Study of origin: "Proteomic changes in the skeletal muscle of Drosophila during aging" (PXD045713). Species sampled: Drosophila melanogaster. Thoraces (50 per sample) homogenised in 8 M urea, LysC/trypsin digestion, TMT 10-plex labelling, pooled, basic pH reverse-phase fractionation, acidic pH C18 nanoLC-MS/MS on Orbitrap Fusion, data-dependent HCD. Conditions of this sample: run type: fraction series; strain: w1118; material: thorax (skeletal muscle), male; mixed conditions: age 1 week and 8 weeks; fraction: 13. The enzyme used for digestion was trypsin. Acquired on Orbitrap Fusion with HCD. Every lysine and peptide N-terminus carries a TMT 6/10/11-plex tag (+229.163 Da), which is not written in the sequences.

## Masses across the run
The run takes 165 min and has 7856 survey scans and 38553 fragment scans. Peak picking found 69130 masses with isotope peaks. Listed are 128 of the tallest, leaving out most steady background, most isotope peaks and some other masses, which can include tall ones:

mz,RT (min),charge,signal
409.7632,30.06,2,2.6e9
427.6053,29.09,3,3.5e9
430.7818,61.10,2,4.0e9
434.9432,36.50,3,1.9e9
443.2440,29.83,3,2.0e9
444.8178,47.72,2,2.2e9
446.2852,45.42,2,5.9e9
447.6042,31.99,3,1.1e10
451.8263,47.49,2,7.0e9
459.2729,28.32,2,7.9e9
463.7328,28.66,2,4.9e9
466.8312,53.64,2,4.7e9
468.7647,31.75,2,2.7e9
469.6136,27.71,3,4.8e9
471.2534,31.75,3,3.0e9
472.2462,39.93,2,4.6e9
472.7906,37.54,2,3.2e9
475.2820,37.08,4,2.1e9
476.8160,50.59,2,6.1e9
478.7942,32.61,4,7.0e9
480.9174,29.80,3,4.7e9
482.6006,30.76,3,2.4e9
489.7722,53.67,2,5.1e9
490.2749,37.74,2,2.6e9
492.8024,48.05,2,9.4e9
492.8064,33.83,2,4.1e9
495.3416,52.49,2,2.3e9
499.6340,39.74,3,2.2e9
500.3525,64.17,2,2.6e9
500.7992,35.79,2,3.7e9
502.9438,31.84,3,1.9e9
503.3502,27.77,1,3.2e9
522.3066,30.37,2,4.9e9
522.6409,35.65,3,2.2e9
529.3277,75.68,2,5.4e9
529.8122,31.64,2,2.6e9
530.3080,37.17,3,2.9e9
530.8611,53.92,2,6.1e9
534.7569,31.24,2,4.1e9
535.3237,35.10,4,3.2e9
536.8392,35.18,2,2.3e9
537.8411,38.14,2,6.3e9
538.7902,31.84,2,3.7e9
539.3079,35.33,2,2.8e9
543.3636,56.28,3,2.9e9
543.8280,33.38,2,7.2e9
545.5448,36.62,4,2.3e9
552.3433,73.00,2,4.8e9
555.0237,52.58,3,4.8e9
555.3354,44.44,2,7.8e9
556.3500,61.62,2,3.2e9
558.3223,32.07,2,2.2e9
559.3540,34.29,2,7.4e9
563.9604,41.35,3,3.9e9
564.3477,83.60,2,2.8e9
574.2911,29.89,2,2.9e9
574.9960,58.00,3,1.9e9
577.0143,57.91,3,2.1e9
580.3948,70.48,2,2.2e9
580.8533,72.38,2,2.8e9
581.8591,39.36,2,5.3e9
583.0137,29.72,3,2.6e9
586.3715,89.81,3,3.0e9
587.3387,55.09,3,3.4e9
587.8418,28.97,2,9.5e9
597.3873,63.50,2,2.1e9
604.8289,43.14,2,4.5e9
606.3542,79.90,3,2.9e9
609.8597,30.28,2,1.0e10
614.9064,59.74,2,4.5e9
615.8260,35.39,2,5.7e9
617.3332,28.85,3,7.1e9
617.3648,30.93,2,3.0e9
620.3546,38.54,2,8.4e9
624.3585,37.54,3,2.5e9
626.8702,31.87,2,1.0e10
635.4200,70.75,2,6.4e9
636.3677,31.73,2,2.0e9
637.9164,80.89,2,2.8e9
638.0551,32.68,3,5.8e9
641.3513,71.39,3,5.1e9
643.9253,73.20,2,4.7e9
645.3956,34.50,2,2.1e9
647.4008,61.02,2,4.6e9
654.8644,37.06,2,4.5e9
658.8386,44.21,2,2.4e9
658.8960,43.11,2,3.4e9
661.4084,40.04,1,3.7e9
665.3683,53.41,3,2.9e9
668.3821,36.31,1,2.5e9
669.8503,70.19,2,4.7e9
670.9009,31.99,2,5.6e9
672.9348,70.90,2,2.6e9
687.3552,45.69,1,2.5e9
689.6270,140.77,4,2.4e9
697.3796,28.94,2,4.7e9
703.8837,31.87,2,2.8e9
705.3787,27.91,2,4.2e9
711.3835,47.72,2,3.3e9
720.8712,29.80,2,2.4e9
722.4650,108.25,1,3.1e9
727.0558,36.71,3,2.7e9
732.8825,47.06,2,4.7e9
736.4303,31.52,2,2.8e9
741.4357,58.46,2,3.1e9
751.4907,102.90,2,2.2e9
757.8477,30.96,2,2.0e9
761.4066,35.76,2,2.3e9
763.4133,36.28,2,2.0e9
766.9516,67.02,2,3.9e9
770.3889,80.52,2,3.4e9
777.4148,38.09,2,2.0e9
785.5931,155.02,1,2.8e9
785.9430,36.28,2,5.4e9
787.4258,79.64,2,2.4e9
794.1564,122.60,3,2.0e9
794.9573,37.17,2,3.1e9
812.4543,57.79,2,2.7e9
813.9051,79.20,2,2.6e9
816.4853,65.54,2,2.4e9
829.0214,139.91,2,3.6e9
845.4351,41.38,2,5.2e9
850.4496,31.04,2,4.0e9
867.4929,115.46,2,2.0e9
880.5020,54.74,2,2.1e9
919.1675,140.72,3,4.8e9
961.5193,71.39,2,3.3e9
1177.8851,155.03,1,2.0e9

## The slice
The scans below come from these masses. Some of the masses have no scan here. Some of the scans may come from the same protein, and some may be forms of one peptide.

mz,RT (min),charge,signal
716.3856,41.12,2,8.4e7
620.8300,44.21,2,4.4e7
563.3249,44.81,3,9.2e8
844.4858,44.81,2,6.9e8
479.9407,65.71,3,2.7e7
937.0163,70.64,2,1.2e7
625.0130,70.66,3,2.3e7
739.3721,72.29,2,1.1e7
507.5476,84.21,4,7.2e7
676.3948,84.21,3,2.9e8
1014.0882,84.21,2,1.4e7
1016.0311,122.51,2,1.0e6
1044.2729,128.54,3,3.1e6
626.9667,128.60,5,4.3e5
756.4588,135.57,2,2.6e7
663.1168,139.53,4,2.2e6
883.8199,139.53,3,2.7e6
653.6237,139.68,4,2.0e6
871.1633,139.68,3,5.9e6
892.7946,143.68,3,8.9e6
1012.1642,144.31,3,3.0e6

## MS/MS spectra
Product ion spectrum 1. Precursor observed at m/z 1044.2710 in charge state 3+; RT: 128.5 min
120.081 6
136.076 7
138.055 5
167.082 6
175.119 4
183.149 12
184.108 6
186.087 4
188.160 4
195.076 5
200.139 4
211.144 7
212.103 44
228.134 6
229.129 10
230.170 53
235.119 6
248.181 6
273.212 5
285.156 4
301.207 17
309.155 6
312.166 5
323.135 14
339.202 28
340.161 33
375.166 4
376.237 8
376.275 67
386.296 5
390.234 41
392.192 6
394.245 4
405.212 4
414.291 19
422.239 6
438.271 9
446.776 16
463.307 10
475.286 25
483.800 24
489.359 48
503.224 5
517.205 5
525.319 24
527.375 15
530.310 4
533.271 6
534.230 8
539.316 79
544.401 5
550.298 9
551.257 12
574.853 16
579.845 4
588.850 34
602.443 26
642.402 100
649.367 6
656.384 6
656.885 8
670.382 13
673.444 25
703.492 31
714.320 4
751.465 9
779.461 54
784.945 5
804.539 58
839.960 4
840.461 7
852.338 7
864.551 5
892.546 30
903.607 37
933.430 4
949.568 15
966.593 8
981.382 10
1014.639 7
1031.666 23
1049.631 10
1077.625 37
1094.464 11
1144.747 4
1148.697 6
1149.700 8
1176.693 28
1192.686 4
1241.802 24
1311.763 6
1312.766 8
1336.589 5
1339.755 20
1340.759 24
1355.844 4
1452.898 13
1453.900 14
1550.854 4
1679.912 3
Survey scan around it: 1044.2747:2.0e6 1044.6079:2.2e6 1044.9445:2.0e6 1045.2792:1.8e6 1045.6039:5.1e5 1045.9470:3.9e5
Identified fragments: Y immonium = 136.076 | internal PL-CO = 183.149 | internal PN-CO = 184.108 | internal GQ = 186.087 | internal QV-CO = 200.139 | internal PL = 211.144 | internal PN = 212.103 | internal QV = 228.134 | cleaved tag = 230.170 | a1 = 273.212 | internal GQV = 285.156 | b1 = 301.207 | internal PNP = 309.155 | internal PLQ = 339.202 | internal PNQ = 340.161 | internal YPN = 375.166 | y1 = 376.275 | a2 = 386.296 | b5^2 = 390.234 | b2 = 414.291 | internal PNPL = 422.239 | internal PLQV = 438.271 | b6^2 = 446.776 | b7^2 = 475.286 | y2 = 489.359 | internal YPNQ = 503.224 | b3 = 527.375 | b8-H2O^2 = 530.310 | b8^2 = 539.316 | internal PNPLQ = 550.298 | internal PNQPN = 551.257 | b9-H2O^2 = 579.845 | b9^2 = 588.850 | y3 = 602.443 | b4 = 642.402 | internal PNPLQV = 649.367 | b10^2 = 670.382 | y4 = 703.492 | a5 = 751.465 | b5 = 779.461 | y5 = 804.539 | b13^2 = 839.960 | b13^2 isotope = 840.461 | a6 = 864.551 | b6 = 892.546 | y6 = 903.607 | b7 = 949.568 | y7-NH3 = 1014.639 | y7 = 1031.666 | a8 = 1049.631 | b8 = 1077.625 | y8 = 1144.747 | a9 = 1148.697 | a9 isotope = 1149.700 | b9 = 1176.693 | y9 = 1241.802 | a10 = 1311.763 | a10 isotope = 1312.766 | b10 = 1339.755 | b10 isotope = 1340.759 | y10 = 1355.844 | y11 = 1452.898 | y11 isotope = 1453.900 | b12 = 1550.854
Putative peptide: AIIDHLGQVYPNQPNPLQVTTLLK - 99%
Source protein: Suppressor of fused homolog (Su(fu), Q9VG38)

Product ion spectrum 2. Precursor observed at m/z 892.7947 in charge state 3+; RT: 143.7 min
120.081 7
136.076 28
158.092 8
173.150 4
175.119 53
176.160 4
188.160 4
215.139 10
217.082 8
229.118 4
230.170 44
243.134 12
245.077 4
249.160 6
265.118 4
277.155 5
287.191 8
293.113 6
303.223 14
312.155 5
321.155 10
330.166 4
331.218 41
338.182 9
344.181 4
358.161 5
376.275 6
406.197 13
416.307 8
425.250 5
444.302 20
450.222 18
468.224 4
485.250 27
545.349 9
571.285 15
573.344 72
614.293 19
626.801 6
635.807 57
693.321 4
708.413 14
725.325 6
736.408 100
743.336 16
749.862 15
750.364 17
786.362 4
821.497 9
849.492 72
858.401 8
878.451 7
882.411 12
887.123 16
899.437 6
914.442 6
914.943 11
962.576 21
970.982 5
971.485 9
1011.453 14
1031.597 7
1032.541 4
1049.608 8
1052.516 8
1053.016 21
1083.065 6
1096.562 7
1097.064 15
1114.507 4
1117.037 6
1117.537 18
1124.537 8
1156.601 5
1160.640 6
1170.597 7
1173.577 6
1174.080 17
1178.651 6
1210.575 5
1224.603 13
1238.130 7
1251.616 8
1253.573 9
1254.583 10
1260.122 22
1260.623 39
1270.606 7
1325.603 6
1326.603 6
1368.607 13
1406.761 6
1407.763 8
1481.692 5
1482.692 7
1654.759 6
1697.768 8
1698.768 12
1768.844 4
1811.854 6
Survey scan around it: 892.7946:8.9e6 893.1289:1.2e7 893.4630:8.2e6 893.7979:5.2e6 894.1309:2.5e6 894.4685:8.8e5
Identified fragments: F immonium = 120.081 | Y immonium = 136.076 | y1-NH3 = 158.092 | y1 = 175.119 | internal IE-CO = 215.139 | internal SE = 217.082 | internal LD = 229.118 | cleaved tag = 230.170 | internal IE = 243.134 | internal DE = 245.077 | internal YI-CO = 249.160 | internal EY-CO = 265.118 | internal YI = 277.155 | internal EY = 293.113 | a1 = 303.223 | internal ISE-H2O = 312.155 | y2-NH3 = 321.155 | internal ISE = 330.166 | b1 = 331.218 | y2 = 338.182 | internal ELD = 358.161 | internal IEY = 406.197 | a2 = 416.307 | b2 = 444.302 | y6^2 = 450.222 | y3-NH3 = 468.224 | y3 = 485.250 | a3 = 545.349 | y8^2 = 571.285 | b3 = 573.344 | y4 = 614.293 | y9-H2O^2 = 626.801 | y9^2 = 635.807 | y10^2 = 693.321 | a4 = 708.413 | y5-H2O = 725.325 | b4 = 736.408 | y5 = 743.336 | y11^2 = 749.862 | y11^2 isotope = 750.364 | a5 = 821.497 | b5 = 849.492 | y6-NH3 = 882.411 | prec-NH3^3 = 887.123 | y6 = 899.437 | y14^2 = 914.442 | y14^2 isotope = 914.943 | b6 = 962.576 | y15^2 = 970.982 | y15^2 isotope = 971.485 | y7-NH3 = 1011.453 | b7-H2O = 1031.597 | b7 = 1049.608 | y16^2 = 1052.516 | b16^2 = 1096.562 | b16^2 isotope = 1097.064 | y17^2 = 1117.037 | y8-NH3 = 1124.537 | b8-H2O = 1160.640 | y18^2 = 1173.577 | b8 = 1178.651 | y9-NH3 = 1253.573 | y9-NH3 isotope = 1254.583 | y9 = 1270.606 | y10-NH3 = 1368.607 | b10 = 1406.761 | b10 isotope = 1407.763 | y11-NH3 = 1481.692 | y11-NH3 isotope = 1482.692 | y13-NH3 = 1697.768 | y13-NH3 isotope = 1698.768
Putative peptide: TIEYIISELDELEREEFYR - 99%
Source protein: V-type proton ATPase subunit D 2 (Vha36-3, Q9NEF6)

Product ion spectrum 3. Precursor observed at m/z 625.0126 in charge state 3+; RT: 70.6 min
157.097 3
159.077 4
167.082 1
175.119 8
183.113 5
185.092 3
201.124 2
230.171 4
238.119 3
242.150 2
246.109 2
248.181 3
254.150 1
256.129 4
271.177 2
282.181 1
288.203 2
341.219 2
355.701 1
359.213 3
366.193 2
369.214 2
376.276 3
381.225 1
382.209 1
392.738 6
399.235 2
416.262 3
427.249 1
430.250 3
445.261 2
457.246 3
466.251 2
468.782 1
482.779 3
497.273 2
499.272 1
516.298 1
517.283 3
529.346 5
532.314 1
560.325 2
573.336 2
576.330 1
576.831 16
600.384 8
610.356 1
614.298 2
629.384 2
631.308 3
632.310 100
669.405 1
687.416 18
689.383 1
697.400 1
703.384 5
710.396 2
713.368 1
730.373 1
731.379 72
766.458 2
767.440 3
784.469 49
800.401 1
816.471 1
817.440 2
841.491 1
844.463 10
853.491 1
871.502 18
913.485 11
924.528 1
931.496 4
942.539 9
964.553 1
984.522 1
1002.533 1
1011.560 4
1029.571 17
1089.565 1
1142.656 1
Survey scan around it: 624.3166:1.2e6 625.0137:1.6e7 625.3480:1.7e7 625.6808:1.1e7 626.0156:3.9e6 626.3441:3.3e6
Identified fragments: internal SP-CO = 157.097 | internal AS = 159.077 | internal SP-H2O = 167.082 | y1 = 175.119 | internal IS-H2O = 183.113 | internal SP = 185.092 | internal IS = 201.124 | cleaved tag = 230.171 | internal ASP-H2O = 238.119 | internal LQ = 242.150 | internal SAS = 246.109 | internal ASP = 256.129 | y2-NH3 = 271.177 | y2 = 288.203 | b1 = 359.213 | internal PSAL = 369.214 | y7^2 = 392.738 | y3-NH3 = 399.235 | y3 = 416.262 | y8-H2O^2 = 427.249 | b2 = 430.250 | internal PSALQ = 497.273 | b3-H2O = 499.272 | b3 = 517.283 | y4 = 529.346 | y5 = 600.384 | internal PSALQL = 610.356 | b4-H2O = 614.298 | b4 = 632.310 | y6-H2O = 669.405 | y6 = 687.416 | a5 = 703.384 | b5-H2O = 713.368 | b5 = 731.379 | y7-H2O = 766.458 | y7-NH3 = 767.440 | y7 = 784.469 | a6 = 816.471 | b6 = 844.463 | y8-H2O = 853.491 | y8 = 871.502 | b7-H2O = 913.485 | y9-H2O = 924.528 | b7 = 931.496 | y9 = 942.539 | b8-H2O = 984.522 | b8 = 1002.533 | y10-H2O = 1011.560 | y10 = 1029.571 | b9 = 1089.565 | y11 = 1142.656
Putative peptide: EASDVISASPSALQLR - 99%
Source protein: Mec2 (Mec2, Q9VWL0)

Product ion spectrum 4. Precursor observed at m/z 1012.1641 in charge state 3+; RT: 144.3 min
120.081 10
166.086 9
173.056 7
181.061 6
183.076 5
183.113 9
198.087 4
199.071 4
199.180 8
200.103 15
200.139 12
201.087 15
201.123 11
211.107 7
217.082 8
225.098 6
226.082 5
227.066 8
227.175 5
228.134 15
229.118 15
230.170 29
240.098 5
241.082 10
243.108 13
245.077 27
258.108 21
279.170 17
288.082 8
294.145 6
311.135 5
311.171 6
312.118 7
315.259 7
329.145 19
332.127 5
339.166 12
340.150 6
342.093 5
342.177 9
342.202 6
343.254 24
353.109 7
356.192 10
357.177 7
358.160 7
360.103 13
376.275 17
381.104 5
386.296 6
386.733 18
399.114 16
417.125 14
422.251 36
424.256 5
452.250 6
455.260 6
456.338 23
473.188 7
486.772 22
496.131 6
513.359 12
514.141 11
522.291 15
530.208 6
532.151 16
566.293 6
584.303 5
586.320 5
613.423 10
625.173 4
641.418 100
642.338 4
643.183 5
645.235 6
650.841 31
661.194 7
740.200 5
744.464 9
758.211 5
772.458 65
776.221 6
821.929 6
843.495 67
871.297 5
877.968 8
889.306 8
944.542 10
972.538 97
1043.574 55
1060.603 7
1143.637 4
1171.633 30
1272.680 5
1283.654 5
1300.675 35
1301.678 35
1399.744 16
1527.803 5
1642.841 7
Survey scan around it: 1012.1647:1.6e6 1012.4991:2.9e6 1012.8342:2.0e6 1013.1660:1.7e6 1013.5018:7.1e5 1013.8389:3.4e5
Identified fragments: F immonium = 120.081 | y1 = 166.086 | internal DG = 173.056 | internal AE-H2O = 183.076 | internal IL-CO = 199.180 | internal AQ = 200.103 | internal VQ-CO = 200.139 | internal AE = 201.087 | internal EV-CO = 201.123 | internal EV-H2O = 211.107 | internal DE-CO = 217.082 | internal DE-H2O = 227.066 | internal IL = 227.175 | internal VQ = 228.134 | internal EV = 229.118 | cleaved tag = 230.170 | internal QE-H2O = 240.098 | internal QN = 243.108 | internal DE = 245.077 | internal QE = 258.108 | y2 = 279.170 | internal DGD = 288.082 | internal EAQ-H2O = 311.135 | a1 = 315.259 | internal EAQ = 329.145 | internal MAE = 332.127 | internal QEV-H2O = 339.166 | internal LDE-H2O = 340.150 | internal DED-H2O = 342.093 | internal VQN = 342.177 | internal ILD = 342.202 | b1 = 343.254 | internal QNI = 356.192 | internal QEV = 357.177 | internal LDE = 358.160 | internal DED = 360.103 | internal DEDG = 417.125 | internal VQNI = 455.260 | b2 = 456.338 | internal LDED = 473.188 | b3 = 513.359 | a4 = 613.423 | b4 = 641.418 | a5 = 744.464 | b5 = 772.458 | b6 = 843.495 | a7 = 944.542 | b7 = 972.538 | b8 = 1043.574 | a9 = 1143.637 | b9 = 1171.633 | a10 = 1272.680 | b10-NH3 = 1283.654 | b10 = 1300.675 | b10 isotope = 1301.678 | b11 = 1399.744 | b12 = 1527.803
Putative peptide: LLGQMAEAQEVQNILDEDGDEDLLF - 99%
Source protein: V-type proton ATPase subunit D 2 (Vha36-3, Q9NEF6)

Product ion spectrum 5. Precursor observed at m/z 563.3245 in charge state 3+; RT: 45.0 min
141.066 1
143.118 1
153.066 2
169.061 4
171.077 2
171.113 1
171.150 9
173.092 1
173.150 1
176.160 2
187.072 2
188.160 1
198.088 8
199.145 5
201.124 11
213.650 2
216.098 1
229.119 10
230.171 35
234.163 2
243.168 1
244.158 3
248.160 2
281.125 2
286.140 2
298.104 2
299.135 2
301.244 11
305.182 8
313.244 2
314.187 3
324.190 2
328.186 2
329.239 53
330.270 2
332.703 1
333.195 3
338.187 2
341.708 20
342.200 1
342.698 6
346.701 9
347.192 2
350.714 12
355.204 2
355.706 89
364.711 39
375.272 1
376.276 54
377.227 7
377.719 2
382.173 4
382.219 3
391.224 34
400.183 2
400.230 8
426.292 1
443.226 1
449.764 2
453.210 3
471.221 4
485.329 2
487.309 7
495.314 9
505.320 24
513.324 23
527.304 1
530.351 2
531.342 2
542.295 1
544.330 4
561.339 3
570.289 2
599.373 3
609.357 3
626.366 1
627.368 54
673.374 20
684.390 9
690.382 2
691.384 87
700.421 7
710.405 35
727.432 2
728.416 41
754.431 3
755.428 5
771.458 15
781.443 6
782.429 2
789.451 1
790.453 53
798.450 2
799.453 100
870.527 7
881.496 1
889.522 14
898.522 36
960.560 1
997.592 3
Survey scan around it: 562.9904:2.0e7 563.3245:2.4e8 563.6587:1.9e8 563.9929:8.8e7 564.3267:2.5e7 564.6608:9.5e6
Identified fragments: internal AV-CO = 143.118 | internal EG-H2O = 169.061 | internal AV = 171.113 | internal VV-CO = 171.150 | internal TA = 173.092 | internal EG = 187.072 | internal NT-H2O = 198.088 | internal VV = 199.145 | internal VE-CO = 201.124 | internal NT = 216.098 | internal VE = 229.119 | cleaved tag = 230.171 | y2-H2O^2 = 244.158 | internal PSN-H2O = 281.125 | internal VEG = 286.140 | internal PSN = 299.135 | a1 = 301.244 | internal VVE = 328.186 | b1 = 329.239 | y1 = 376.276 | internal PSNT = 400.183 | b2 = 426.292 | internal PSNTA = 471.221 | a3 = 485.329 | y2-H2O = 487.309 | b3-H2O = 495.314 | y2 = 505.320 | b3 = 513.324 | y3-H2O = 544.330 | internal PSNTAV = 570.289 | a4 = 599.373 | b4-H2O = 609.357 | b4 = 627.368 | y4-H2O = 673.374 | y4 = 691.384 | a5 = 700.421 | b5-H2O = 710.405 | b5 = 728.416 | a6 = 771.458 | b6-H2O = 781.443 | b6-NH3 = 782.429 | y5 = 790.453 | b6 = 799.453 | a7 = 870.527 | b7-NH3 = 881.496 | y6 = 889.522 | b7 = 898.522 | y7 = 960.560 | b8 = 997.592
Putative peptide: VPSNTAVVEGEK - 99%
Source protein: Basigin, isoform G (Bsg, Q7KTJ7)

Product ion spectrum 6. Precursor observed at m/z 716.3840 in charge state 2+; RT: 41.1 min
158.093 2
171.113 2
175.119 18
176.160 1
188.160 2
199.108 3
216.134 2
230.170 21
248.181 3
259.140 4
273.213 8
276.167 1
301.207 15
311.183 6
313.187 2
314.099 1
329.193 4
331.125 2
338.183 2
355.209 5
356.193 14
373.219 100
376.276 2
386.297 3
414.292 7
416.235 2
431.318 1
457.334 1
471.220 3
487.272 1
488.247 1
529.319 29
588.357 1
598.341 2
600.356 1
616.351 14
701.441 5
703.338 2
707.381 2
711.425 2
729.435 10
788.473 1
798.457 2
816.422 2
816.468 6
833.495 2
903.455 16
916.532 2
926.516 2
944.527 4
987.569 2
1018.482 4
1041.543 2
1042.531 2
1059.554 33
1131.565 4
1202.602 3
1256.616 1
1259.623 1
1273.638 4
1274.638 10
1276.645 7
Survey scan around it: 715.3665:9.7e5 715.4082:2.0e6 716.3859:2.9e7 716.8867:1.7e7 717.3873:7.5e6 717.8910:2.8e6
Identified fragments: y1-NH3 = 158.093 | internal PT-CO = 171.113 | y1 = 175.119 | internal PT = 199.108 | cleaved tag = 230.170 | y2-NH3 = 259.140 | a1 = 273.213 | y2 = 276.167 | b1 = 301.207 | internal SQD = 331.125 | y3-H2O = 355.209 | y3-NH3 = 356.193 | y3 = 373.219 | a2 = 386.297 | b2 = 414.292 | y4-NH3 = 471.220 | y4 = 488.247 | b3 = 529.319 | a4 = 588.357 | b4-H2O = 598.341 | b4 = 616.351 | a5 = 701.441 | y6 = 703.338 | prec-H2O^2 = 707.381 | b5-H2O = 711.425 | b5 = 729.435 | a6 = 788.473 | b6-H2O = 798.457 | y7 = 816.422 | b6 = 816.468 | y8 = 903.455 | a7 = 916.532 | b7-H2O = 926.516 | b7 = 944.527 | y9 = 1018.482 | b8-H2O = 1041.543 | b8-NH3 = 1042.531 | b8 = 1059.554 | y10 = 1131.565
Putative peptide: ALDSLSQDPTR - 99%
Source protein: carboxylesterase (alpha-Est5, A0A0B4K6V8)

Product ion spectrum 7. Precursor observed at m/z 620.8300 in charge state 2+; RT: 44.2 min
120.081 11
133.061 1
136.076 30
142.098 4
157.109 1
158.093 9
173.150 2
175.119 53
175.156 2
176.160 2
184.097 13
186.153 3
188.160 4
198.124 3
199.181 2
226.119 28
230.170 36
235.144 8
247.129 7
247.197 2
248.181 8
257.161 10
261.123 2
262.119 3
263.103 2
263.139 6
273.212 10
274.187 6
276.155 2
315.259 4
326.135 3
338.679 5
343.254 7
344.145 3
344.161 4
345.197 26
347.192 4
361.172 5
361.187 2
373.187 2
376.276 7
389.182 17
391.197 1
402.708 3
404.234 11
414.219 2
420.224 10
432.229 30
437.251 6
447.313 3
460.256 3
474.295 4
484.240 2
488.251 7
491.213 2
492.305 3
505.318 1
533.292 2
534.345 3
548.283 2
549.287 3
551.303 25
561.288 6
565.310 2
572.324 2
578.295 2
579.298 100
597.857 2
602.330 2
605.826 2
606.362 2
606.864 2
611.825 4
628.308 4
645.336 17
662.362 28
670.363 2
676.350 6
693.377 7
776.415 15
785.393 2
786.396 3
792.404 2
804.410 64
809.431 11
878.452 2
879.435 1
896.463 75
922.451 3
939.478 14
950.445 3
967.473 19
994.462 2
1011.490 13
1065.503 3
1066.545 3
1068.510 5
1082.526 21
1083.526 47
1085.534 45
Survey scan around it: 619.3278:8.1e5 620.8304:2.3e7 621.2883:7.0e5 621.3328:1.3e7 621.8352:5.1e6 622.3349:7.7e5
Identified fragments: F immonium = 120.081 | Y immonium = 136.076 | y1-H2O = 157.109 | y1-NH3 = 158.093 | y1 = 175.119 | internal PQ-CO = 198.124 | internal PQ = 226.119 | cleaved tag = 230.170 | internal YV-CO = 235.144 | y2-NH3 = 257.161 | internal YV = 263.139 | y2 = 274.187 | b1 = 345.197 | internal FPQ = 373.187 | internal PQY = 389.182 | internal QYV = 391.197 | a2 = 404.234 | b2-H2O = 414.219 | y3-NH3 = 420.224 | b2 = 432.229 | y3 = 437.251 | internal PQYV = 488.251 | y4-NH3 = 548.283 | a3 = 551.303 | b3-H2O = 561.288 | y4 = 565.310 | b3 = 579.298 | prec-H2O^2 = 611.825 | y5-NH3 = 645.336 | y5 = 662.362 | b4 = 676.350 | a5 = 776.415 | b5-H2O = 786.396 | y6-NH3 = 792.404 | b5 = 804.410 | y6 = 809.431 | y7-H2O = 878.452 | y7-NH3 = 879.435 | y7 = 896.463 | a6 = 939.478 | b6-NH3 = 950.445 | b6 = 967.473 | b7 = 1066.545
Putative peptide: DSFPQYVR - 99%
Source protein: Beta-alanyl-dopamine/carcinine hydrolase (t, Q9W369)

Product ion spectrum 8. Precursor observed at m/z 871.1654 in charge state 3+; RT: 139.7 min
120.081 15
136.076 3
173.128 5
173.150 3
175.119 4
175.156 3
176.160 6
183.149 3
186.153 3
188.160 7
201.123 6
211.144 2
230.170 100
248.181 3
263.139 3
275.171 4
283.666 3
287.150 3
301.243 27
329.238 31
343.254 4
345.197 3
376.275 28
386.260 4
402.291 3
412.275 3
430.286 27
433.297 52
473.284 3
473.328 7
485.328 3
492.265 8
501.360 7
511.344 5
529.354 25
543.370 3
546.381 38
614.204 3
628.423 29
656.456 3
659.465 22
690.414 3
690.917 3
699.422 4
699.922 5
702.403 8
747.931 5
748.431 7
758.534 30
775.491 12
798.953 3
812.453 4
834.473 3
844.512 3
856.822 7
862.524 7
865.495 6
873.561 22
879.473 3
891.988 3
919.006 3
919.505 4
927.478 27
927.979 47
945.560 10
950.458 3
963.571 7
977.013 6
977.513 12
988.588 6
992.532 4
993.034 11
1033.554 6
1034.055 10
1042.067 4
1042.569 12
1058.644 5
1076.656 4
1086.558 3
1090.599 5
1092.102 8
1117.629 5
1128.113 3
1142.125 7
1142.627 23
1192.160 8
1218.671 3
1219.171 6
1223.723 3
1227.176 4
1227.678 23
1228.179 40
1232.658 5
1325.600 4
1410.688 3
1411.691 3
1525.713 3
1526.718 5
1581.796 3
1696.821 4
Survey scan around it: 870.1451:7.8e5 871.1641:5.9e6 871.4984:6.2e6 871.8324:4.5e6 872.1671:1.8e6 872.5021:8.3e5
Identified fragments: F immonium = 120.081 | internal TV-CO = 173.128 | internal TV = 201.123 | cleaved tag = 230.170 | a1 = 301.243 | b1 = 329.238 | y1 = 376.275 | a2 = 402.291 | b2-H2O = 412.275 | b2 = 430.286 | y2 = 433.297 | a3 = 501.360 | b3-H2O = 511.344 | b3 = 529.354 | y3 = 546.381 | b4 = 628.423 | y4 = 659.465 | b10^2 = 690.414 | b10^2 isotope = 690.917 | b11^2 = 747.931 | b11^2 isotope = 748.431 | y5 = 758.534 | b5 = 775.491 | b12^2 = 812.453 | b6-H2O = 844.512 | b6 = 862.524 | prec-NH3^3 = 865.495 | y6 = 873.561 | y14^2 = 919.006 | y14^2 isotope = 919.505 | b14^2 = 927.478 | b14^2 isotope = 927.979 | b7-H2O = 945.560 | b7 = 963.571 | b15^2 = 977.013 | b15^2 isotope = 977.513 | y7 = 988.588 | y15^2 = 992.532 | b16^2 = 1033.554 | b16^2 isotope = 1034.055 | y16^2 = 1042.067 | b8-H2O = 1058.644 | b8 = 1076.656 | y8 = 1117.629 | y18^2 = 1142.125 | b9 = 1223.723 | y9 = 1232.658
Putative peptide: VTVVFSTIFRDEDDVIIGK - 99%
Source protein: Actin-related protein 2/3 complex subunit 2 (Arpc2, Q9VIM5)

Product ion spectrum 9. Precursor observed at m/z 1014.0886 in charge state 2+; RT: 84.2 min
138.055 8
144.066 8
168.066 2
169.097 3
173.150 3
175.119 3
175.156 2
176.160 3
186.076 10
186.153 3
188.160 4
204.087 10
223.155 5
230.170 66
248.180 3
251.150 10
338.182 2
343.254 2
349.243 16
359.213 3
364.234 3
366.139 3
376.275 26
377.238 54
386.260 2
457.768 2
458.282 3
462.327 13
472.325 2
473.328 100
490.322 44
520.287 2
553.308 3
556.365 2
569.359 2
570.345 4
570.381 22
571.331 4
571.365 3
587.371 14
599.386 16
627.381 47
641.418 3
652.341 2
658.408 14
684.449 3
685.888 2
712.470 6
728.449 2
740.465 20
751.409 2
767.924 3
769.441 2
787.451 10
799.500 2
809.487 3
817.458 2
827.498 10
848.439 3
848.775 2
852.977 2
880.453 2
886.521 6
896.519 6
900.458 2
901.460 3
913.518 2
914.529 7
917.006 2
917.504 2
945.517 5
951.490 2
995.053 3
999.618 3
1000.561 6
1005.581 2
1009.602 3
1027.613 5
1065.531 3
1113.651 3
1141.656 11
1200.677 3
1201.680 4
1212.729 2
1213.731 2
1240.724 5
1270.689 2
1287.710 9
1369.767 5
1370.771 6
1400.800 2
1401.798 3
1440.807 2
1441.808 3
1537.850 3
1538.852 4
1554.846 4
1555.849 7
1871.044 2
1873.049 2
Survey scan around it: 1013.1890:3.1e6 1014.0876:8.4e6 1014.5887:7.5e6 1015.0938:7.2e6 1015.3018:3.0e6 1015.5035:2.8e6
Identified fragments: internal IH-CO = 223.155 | cleaved tag = 230.170 | internal IH = 251.150 | internal HLS = 338.182 | a1 = 349.243 | internal IHL = 364.234 | y1 = 376.275 | b1 = 377.238 | a2 = 462.327 | y2 = 473.328 | b2 = 490.322 | y3-H2O = 569.359 | y3-NH3 = 570.345 | b8^2 = 571.331 | y3 = 587.371 | a3 = 599.386 | b3 = 627.381 | y4 = 658.408 | a4 = 712.470 | b4 = 740.465 | y5 = 787.451 | a5 = 799.500 | b5-H2O = 809.487 | b5 = 827.498 | y6 = 886.521 | b6-H2O = 896.519 | b6 = 914.529 | a7 = 999.618 | y7 = 1000.561 | prec-NH3^2 = 1005.581 | b7-H2O = 1009.602 | b7 = 1027.613 | y8 = 1113.651 | b8 = 1141.656 | y9 = 1200.677 | y9 isotope = 1201.680 | a9 = 1212.729 | a9 isotope = 1213.731 | b9 = 1240.724 | y10-NH3 = 1270.689 | y10 = 1287.710 | b10 = 1369.767 | b10 isotope = 1370.771 | y11 = 1400.800 | y11 isotope = 1401.798 | b11 = 1440.807 | b11 isotope = 1441.808 | y12 = 1537.850 | y12 isotope = 1538.852 | b12 = 1554.846 | b12 isotope = 1555.849
Putative peptide: FIHLSSLNVEANPK - 99%
Source protein: NADH dehydrogenase [ubiquinone] 1 alpha subcomplex subunit 9, mitochondrial (CG6020-RA, A0A024E3A5)

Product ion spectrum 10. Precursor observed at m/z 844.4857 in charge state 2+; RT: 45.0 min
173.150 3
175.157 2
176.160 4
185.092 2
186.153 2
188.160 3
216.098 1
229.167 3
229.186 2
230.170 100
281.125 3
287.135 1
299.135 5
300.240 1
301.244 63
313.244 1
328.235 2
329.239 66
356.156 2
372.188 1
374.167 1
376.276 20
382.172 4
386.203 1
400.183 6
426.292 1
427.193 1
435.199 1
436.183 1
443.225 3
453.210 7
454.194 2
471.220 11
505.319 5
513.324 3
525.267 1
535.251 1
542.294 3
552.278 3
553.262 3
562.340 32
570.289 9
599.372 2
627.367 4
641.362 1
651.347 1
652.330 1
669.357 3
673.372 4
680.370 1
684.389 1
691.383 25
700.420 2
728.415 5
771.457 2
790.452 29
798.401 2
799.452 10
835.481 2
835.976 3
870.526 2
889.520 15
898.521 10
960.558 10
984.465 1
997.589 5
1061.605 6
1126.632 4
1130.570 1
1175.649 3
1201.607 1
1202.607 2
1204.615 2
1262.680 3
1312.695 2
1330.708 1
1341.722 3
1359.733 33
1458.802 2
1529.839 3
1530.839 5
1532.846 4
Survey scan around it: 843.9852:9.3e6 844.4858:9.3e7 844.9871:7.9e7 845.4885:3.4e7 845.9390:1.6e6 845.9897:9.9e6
The same neutral mass as scan 5, at another charge and at about the same time. Recurring here: scan 5's b7, b8, y1, y2, y4, y5, y6 and y7.
Identified fragments: internal PS = 185.092 | internal NT = 216.098 | cleaved tag = 230.170 | internal PSN-H2O = 281.125 | internal NTA = 287.135 | internal PSN = 299.135 | a1 = 301.244 | b1 = 329.239 | internal SNTA = 374.167 | y1 = 376.276 | internal NTAV = 386.203 | internal PSNT = 400.183 | b2 = 426.292 | internal PSNTA = 471.220 | y2 = 505.319 | b3 = 513.324 | y3 = 562.340 | internal PSNTAV = 570.289 | a4 = 599.372 | b4 = 627.367 | y4-H2O = 673.372 | y11^2 = 680.370 | y4 = 691.383 | a5 = 700.420 | b5 = 728.415 | a6 = 771.457 | y5 = 790.452 | b6 = 799.452 | prec-H2O^2 = 835.481 | prec-NH3^2 = 835.976 | a7 = 870.526 | y6 = 889.520 | b7 = 898.521 | y7 = 960.558 | b8 = 997.589 | y8 = 1061.605 | b9 = 1126.632 | y9 = 1175.649 | y10 = 1262.680 | b11 = 1312.695 | y11-H2O = 1341.722 | y11 = 1359.733
Putative peptide: VPSNTAVVEGEK - 99%
Source protein: Basigin, isoform G (Bsg, Q7KTJ7)

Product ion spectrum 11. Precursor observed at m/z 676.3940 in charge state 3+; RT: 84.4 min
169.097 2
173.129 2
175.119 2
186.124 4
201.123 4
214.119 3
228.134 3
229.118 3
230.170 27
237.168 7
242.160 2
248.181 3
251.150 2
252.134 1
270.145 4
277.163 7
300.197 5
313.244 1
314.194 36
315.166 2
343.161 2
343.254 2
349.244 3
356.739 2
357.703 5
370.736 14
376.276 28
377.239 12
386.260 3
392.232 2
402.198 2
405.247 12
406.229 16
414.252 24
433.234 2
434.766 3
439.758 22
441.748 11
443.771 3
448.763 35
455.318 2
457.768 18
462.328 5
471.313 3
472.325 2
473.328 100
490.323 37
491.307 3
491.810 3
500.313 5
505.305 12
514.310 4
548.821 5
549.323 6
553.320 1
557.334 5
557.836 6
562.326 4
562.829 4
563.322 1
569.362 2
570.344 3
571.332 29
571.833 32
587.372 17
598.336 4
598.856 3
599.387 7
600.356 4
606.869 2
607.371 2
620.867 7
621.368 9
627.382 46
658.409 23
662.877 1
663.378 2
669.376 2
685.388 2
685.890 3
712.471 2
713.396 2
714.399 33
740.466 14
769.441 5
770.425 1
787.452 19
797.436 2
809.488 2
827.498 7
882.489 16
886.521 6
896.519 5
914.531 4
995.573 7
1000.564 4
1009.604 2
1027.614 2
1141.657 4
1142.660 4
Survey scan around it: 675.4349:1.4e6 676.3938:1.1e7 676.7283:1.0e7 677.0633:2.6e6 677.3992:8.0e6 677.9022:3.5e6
Same neutral mass as scan 9, at another charge and at about the same time. The peaks in common include that scan's b8^2, y1, y2, y3, y4, y5, y6 and y7.
Identified fragments: internal LS-CO = 173.129 | internal NV-CO = 186.124 | internal LS = 201.123 | internal NV = 214.119 | internal LN = 228.134 | internal VE = 229.118 | cleaved tag = 230.170 | y2^2 = 237.168 | internal IH = 251.150 | b3^2 = 314.194 | internal SLN = 315.166 | internal NVE = 343.161 | a1 = 349.244 | b4^2 = 370.736 | y1 = 376.276 | b1 = 377.239 | internal SSLN = 402.198 | b5-H2O^2 = 405.247 | b5^2 = 414.252 | b6-H2O^2 = 448.763 | y2-H2O = 455.318 | b6^2 = 457.768 | a2 = 462.328 | y2 = 473.328 | b2 = 490.323 | b7-H2O^2 = 505.305 | b7^2 = 514.310 | b8-H2O^2 = 562.326 | b8-H2O^2 isotope = 562.829 | y3-H2O = 569.362 | y3-NH3 = 570.344 | b8^2 = 571.332 | b8^2 isotope = 571.833 | y3 = 587.372 | a3 = 599.387 | b9^2 = 620.867 | b9^2 isotope = 621.368 | b3 = 627.382 | y4 = 658.409 | b10^2 = 685.388 | b10^2 isotope = 685.890 | a4 = 712.471 | b4 = 740.466 | y5-NH3 = 770.425 | y5 = 787.452 | b5-H2O = 809.488 | b5 = 827.498 | y6 = 886.521 | b6-H2O = 896.519 | b6 = 914.531 | y7 = 1000.564 | b7-H2O = 1009.604 | b7 = 1027.614 | b8 = 1141.657 | b8 isotope = 1142.660
Putative peptide: FIHLSSLNVEANPK - 99%
Source protein: NADH dehydrogenase [ubiquinone] 1 alpha subcomplex subunit 9, mitochondrial (CG6020-RA, A0A024E3A5)

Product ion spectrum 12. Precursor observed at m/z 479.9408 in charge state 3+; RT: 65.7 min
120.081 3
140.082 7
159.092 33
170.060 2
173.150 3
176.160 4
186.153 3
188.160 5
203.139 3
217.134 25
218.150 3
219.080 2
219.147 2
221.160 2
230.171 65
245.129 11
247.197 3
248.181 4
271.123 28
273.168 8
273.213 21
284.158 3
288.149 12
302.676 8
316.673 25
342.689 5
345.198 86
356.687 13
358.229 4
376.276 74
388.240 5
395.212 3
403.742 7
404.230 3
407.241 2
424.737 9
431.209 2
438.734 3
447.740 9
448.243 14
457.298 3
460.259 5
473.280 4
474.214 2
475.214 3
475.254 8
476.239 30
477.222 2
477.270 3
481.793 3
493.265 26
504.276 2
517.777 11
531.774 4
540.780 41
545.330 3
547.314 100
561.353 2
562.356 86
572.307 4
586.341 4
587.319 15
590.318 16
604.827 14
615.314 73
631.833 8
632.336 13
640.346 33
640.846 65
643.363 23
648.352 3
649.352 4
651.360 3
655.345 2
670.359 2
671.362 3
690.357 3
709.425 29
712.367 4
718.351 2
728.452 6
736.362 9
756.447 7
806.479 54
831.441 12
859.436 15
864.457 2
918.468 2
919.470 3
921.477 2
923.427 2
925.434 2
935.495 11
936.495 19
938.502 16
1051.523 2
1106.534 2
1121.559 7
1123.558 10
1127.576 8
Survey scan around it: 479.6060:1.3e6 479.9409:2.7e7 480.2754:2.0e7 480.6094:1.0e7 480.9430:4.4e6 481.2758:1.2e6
Identified fragments: F immonium = 120.081 | W immonium = 159.092 | internal PF-CO = 217.134 | cleaved tag = 230.171 | internal PF = 245.129 | y2-NH3^2 = 273.168 | internal MR = 288.149 | b3^2 = 316.673 | b1 = 345.198 | b4-NH3^2 = 356.687 | y1 = 376.276 | y4^2 = 403.742 | internal PFW = 431.209 | b5^2 = 438.734 | a2 = 448.243 | y5-NH3^2 = 473.280 | b2 = 476.239 | y5^2 = 481.793 | b6^2 = 531.774 | y2-NH3 = 545.330 | y6^2 = 547.314 | y2 = 562.356 | b3-NH3 = 615.314 | b3 = 632.336 | y3 = 709.425 | b4-NH3 = 712.367 | y4 = 806.479 | b5-NH3 = 859.436
Putative peptide: DMRPFWK - 99%
Source protein: Isovaleryl-CoA dehydrogenase, mitochondrial (Ivd, Q9VSL9)

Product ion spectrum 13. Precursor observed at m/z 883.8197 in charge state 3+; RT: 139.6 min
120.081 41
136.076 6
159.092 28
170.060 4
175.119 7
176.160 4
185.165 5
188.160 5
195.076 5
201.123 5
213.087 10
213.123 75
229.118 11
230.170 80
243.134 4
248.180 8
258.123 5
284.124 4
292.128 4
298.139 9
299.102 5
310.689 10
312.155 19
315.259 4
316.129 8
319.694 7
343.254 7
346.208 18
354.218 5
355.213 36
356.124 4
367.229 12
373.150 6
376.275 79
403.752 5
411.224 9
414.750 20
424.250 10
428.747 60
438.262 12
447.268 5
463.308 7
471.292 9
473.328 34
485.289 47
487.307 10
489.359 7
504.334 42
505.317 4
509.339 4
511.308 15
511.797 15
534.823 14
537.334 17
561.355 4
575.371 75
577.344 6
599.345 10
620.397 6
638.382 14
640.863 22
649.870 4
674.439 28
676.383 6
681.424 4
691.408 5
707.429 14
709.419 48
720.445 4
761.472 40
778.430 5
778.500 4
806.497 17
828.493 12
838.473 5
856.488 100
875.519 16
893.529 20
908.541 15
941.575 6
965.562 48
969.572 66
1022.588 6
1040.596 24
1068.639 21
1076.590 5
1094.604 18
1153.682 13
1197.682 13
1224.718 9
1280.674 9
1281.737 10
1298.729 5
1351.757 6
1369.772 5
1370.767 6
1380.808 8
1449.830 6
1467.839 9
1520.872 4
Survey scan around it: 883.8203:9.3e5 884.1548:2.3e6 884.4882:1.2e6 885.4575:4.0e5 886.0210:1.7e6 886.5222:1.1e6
Identified fragments: F immonium = 120.081 | W immonium = 159.092 | internal VE-CO = 201.123 | internal VE = 229.118 | cleaved tag = 230.170 | internal AW = 258.123 | internal GFS = 292.128 | b4-H2O^2 = 310.689 | internal WE = 316.129 | b4^2 = 319.694 | b5-H2O^2 = 346.208 | b5^2 = 355.213 | b1 = 367.229 | internal WEG = 373.150 | y1 = 376.275 | b2 = 424.250 | b6^2 = 428.747 | b7^2 = 485.289 | y2-NH3 = 487.307 | y2 = 504.334 | a3 = 509.339 | b8^2 = 534.823 | b3 = 537.334 | y3 = 575.371 | b9^2 = 599.345 | b4 = 638.382 | b10-H2O^2 = 640.863 | b10^2 = 649.870 | y4 = 674.439 | b11-H2O^2 = 676.383 | a5 = 681.424 | b5-H2O = 691.408 | b5 = 709.419 | y5 = 761.472 | b12^2 = 778.430 | a6 = 828.493 | b6-H2O = 838.473 | b6 = 856.488 | y6 = 908.541 | a7 = 941.575 | y7 = 965.562 | b7 = 969.572 | b8 = 1068.639 | y8-H2O = 1076.590 | y8 = 1094.604 | b9 = 1197.682 | y9 = 1280.674 | b10 = 1298.729 | b11-H2O = 1351.757 | b11 = 1369.772 | b11 isotope = 1370.767
Putative peptide: HGITAFIVETAWEGFSVAQK - 99%
Source protein: Isovaleryl-CoA dehydrogenase, mitochondrial (Ivd, Q9VSL9)

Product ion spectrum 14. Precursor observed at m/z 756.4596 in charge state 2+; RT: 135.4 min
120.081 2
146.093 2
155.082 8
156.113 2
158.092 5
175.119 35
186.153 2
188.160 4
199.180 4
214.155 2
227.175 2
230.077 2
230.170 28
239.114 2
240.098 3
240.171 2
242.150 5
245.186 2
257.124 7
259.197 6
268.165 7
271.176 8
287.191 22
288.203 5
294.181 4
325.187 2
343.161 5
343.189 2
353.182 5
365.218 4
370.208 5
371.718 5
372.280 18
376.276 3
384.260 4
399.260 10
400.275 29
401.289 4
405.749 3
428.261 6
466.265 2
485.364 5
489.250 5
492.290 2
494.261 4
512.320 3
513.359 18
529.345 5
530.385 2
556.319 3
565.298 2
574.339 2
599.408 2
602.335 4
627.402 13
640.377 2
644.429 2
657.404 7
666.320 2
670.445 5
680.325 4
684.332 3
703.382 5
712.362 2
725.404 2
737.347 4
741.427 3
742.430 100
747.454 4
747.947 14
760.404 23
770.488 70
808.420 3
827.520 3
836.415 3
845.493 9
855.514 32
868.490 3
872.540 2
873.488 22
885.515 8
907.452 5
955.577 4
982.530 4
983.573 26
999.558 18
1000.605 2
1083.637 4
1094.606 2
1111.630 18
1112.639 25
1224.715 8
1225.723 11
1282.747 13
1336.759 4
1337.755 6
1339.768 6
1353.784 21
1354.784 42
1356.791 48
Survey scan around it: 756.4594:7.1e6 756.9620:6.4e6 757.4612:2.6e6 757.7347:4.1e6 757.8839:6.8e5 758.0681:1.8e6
Identified fragments: y1-NH3 = 158.092 | y1 = 175.119 | internal LL-CO = 199.180 | internal IQ-CO = 214.155 | internal LL = 227.175 | internal ND = 230.077 | cleaved tag = 230.170 | internal IQ = 242.150 | internal QQ = 257.124 | a1 = 259.197 | y2-NH3 = 271.176 | b1 = 287.191 | y2 = 288.203 | internal LND = 343.161 | internal IQQ = 370.208 | a2 = 372.280 | y3-NH3 = 384.260 | b2 = 400.275 | y3 = 401.289 | a3 = 485.364 | y4-NH3 = 512.320 | b3 = 513.359 | y4 = 529.345 | a4 = 599.408 | b4 = 627.402 | y5-NH3 = 640.377 | y5 = 657.404 | b5-NH3 = 725.404 | b5 = 742.430 | prec-H2O^2 = 747.454 | prec-NH3^2 = 747.947 | y6 = 770.488 | a6 = 827.520 | b6 = 855.514 | y7-NH3 = 868.490 | y7 = 885.515 | a7 = 955.577 | y8-NH3 = 982.530 | b7 = 983.573 | y8 = 999.558 | a8 = 1083.637 | b8-NH3 = 1094.606 | b8 = 1111.630 | y9 = 1112.639 | b9 = 1224.715 | y10 = 1225.723
Putative peptide: GLLNDIQQLLR - 99%
Source protein: Elongator complex protein 4 (Elp4, Q9VMQ7)

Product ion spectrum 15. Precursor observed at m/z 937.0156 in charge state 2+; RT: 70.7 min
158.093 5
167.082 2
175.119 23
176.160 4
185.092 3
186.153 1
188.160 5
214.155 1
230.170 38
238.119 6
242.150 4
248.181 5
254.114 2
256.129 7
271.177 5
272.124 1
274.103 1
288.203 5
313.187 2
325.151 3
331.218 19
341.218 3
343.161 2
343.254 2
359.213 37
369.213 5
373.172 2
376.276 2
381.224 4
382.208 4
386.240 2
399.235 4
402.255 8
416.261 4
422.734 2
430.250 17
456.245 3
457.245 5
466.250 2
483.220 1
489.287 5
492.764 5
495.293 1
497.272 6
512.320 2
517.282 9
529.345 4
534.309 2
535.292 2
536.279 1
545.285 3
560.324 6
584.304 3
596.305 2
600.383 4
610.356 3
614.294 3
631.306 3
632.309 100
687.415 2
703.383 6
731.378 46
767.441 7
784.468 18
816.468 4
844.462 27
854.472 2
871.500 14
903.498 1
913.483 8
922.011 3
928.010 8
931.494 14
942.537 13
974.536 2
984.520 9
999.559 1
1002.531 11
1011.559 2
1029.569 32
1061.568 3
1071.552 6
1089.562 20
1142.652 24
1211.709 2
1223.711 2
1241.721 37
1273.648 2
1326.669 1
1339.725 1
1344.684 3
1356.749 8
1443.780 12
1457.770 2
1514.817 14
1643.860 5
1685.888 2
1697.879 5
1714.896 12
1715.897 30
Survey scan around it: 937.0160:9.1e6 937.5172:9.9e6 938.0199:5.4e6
The same neutral mass as scan 3, in a different charge state and at about the same time. The peaks in common include that scan's y4, y5, y6, y7, y8, y9, y10 and y11.
Identified fragments: y1-NH3 = 158.093 | internal SP-H2O = 167.082 | y1 = 175.119 | internal SP = 185.092 | internal LQ-CO = 214.155 | cleaved tag = 230.170 | internal ASP-H2O = 238.119 | internal LQ = 242.150 | internal SPS-H2O = 254.114 | internal ASP = 256.129 | y2-NH3 = 271.177 | internal SPS = 272.124 | internal ASD = 274.103 | y2 = 288.203 | internal ALQ = 313.187 | a1 = 331.218 | internal SASP = 343.161 | b1 = 359.213 | internal PSAL = 369.213 | internal ASDV = 373.172 | y3-NH3 = 399.235 | a2 = 402.255 | y3 = 416.261 | b2 = 430.250 | a3 = 489.287 | internal PSALQ = 497.272 | y4-NH3 = 512.320 | b3 = 517.282 | y4 = 529.345 | y5 = 600.383 | internal PSALQL = 610.356 | b4-H2O = 614.294 | b4 = 632.309 | y6 = 687.415 | a5 = 703.383 | b5 = 731.378 | y7-NH3 = 767.441 | y7 = 784.468 | a6 = 816.468 | b6 = 844.462 | y8-NH3 = 854.472 | y8 = 871.500 | a7 = 903.498 | b7-H2O = 913.483 | prec-H2O^2 = 928.010 | b7 = 931.494 | y9 = 942.537 | a8 = 974.536 | b8-H2O = 984.520 | b8 = 1002.531 | y10-H2O = 1011.559 | y10 = 1029.569 | a9 = 1061.568 | b9-H2O = 1071.552 | b9 = 1089.562 | y11 = 1142.652 | y12-H2O = 1223.711 | y12 = 1241.721 | b11 = 1273.648 | b12-H2O = 1326.669 | y13-NH3 = 1339.725 | b12 = 1344.684 | y13 = 1356.749 | y14 = 1443.780 | b13 = 1457.770 | y15 = 1514.817
Putative peptide: EASDVISASPSALQLR - 99%
Source protein: Mec2 (Mec2, Q9VWL0)

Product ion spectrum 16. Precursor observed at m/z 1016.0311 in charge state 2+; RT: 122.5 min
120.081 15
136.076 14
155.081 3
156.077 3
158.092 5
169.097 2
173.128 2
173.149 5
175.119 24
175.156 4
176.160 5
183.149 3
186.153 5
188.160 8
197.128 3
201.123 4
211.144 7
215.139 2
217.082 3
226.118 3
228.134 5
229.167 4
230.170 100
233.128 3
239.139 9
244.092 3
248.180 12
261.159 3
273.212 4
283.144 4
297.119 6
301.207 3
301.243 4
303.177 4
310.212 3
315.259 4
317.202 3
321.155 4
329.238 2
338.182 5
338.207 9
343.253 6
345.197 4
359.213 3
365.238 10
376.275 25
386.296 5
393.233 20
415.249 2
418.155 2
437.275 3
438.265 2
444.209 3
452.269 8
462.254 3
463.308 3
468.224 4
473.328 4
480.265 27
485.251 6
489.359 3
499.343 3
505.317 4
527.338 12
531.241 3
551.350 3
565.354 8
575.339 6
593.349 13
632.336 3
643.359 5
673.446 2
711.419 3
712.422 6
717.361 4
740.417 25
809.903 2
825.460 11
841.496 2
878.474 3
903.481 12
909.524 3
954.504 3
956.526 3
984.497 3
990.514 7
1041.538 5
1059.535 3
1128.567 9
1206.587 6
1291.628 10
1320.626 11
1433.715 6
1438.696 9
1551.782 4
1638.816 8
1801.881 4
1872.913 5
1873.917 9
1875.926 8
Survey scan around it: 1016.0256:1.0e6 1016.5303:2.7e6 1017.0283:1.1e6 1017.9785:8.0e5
Identified fragments: F immonium = 120.081 | Y immonium = 136.076 | y1-NH3 = 158.092 | internal SL-CO = 173.128 | y1 = 175.119 | internal SL = 201.123 | internal SE = 217.082 | internal NL = 228.134 | cleaved tag = 230.170 | internal EN = 244.092 | internal LF = 261.159 | y2-NH3 = 321.155 | y2 = 338.182 | a1 = 365.238 | b1 = 393.233 | internal SSEN = 418.155 | internal SENL = 444.209 | a2 = 452.269 | b2-H2O = 462.254 | y3-NH3 = 468.224 | b2 = 480.265 | y3 = 485.251 | a3 = 565.354 | b3-H2O = 575.339 | b3 = 593.349 | y5 = 711.419 | a4 = 712.422 | b4 = 740.417 | y6 = 825.460 | b5 = 903.481 | y7 = 954.504 | b6 = 990.514 | y8 = 1041.538 | b7-H2O = 1059.535 | y9 = 1128.567 | b8 = 1206.587 | y10 = 1291.628 | b9 = 1320.626 | b10 = 1433.715 | y11 = 1438.696 | y12 = 1551.782 | y13 = 1638.816
Putative peptide: YSLFYSSENLIFYR - 90%
Source protein: LD42063p (Dmel\CG1636, Q9W3G7)

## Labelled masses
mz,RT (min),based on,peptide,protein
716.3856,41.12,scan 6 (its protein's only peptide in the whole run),ALDSLSQDPTR,alpha-Est5 (rests on one peptide)
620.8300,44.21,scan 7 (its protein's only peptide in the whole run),DSFPQYVR,t (rests on one peptide)
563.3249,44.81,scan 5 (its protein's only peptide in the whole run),VPSNTAVVEGEK,Bsg (rests on one peptide)
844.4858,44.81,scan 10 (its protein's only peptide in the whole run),VPSNTAVVEGEK,Bsg (rests on one peptide)
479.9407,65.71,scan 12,DMRPFWK,Ivd
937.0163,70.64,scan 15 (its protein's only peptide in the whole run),EASDVISASPSALQLR,Mec2 (rests on one peptide)
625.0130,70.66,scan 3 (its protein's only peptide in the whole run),EASDVISASPSALQLR,Mec2 (rests on one peptide)
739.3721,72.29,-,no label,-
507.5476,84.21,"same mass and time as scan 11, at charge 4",FIHLSSLNVEANPK,"NADH dehydrogenase [ubiquinone] 1 alpha subcomplex subunit 9, mitochondrial (A0A024E3A5)"
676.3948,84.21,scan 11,FIHLSSLNVEANPK,"NADH dehydrogenase [ubiquinone] 1 alpha subcomplex subunit 9, mitochondrial (A0A024E3A5)"
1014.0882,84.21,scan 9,FIHLSSLNVEANPK,"NADH dehydrogenase [ubiquinone] 1 alpha subcomplex subunit 9, mitochondrial (A0A024E3A5)"
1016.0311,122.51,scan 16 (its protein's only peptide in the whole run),YSLFYSSENLIFYR,LD42063p (Q9W3G7) (rests on one peptide)
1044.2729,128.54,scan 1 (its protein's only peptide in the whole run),AIIDHLGQVYPNQPNPLQVTTLLK,Su(fu) (rests on one peptide)
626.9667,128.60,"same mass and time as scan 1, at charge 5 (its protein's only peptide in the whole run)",AIIDHLGQVYPNQPNPLQVTTLLK,Su(fu) (rests on one peptide)
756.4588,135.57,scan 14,GLLNDIQQLLR,Elp4
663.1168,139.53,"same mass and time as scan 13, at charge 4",HGITAFIVETAWEGFSVAQK,Ivd
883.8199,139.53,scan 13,HGITAFIVETAWEGFSVAQK,Ivd
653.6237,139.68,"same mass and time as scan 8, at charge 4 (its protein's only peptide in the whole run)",VTVVFSTIFRDEDDVIIGK,Arpc2 (rests on one peptide)
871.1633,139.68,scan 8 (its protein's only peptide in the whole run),VTVVFSTIFRDEDDVIIGK,Arpc2 (rests on one peptide)
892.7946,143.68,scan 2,TIEYIISELDELEREEFYR,Vha36-3
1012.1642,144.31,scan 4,LLGQMAEAQEVQNILDEDGDEDLLF,Vha36-3

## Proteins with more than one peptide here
- Scans 2 and 4: 2 peptides of V-type proton ATPase subunit D 2 (Vha36-3, Q9NEF6). These scans cover residues 183-201 and 225-249 of its 249 residues.
- Scans 12 and 13: 2 peptides of Isovaleryl-CoA dehydrogenase, mitochondrial (Ivd, Q9VSL9). These scans cover residues 73-79 and 217-236 of its 420 residues.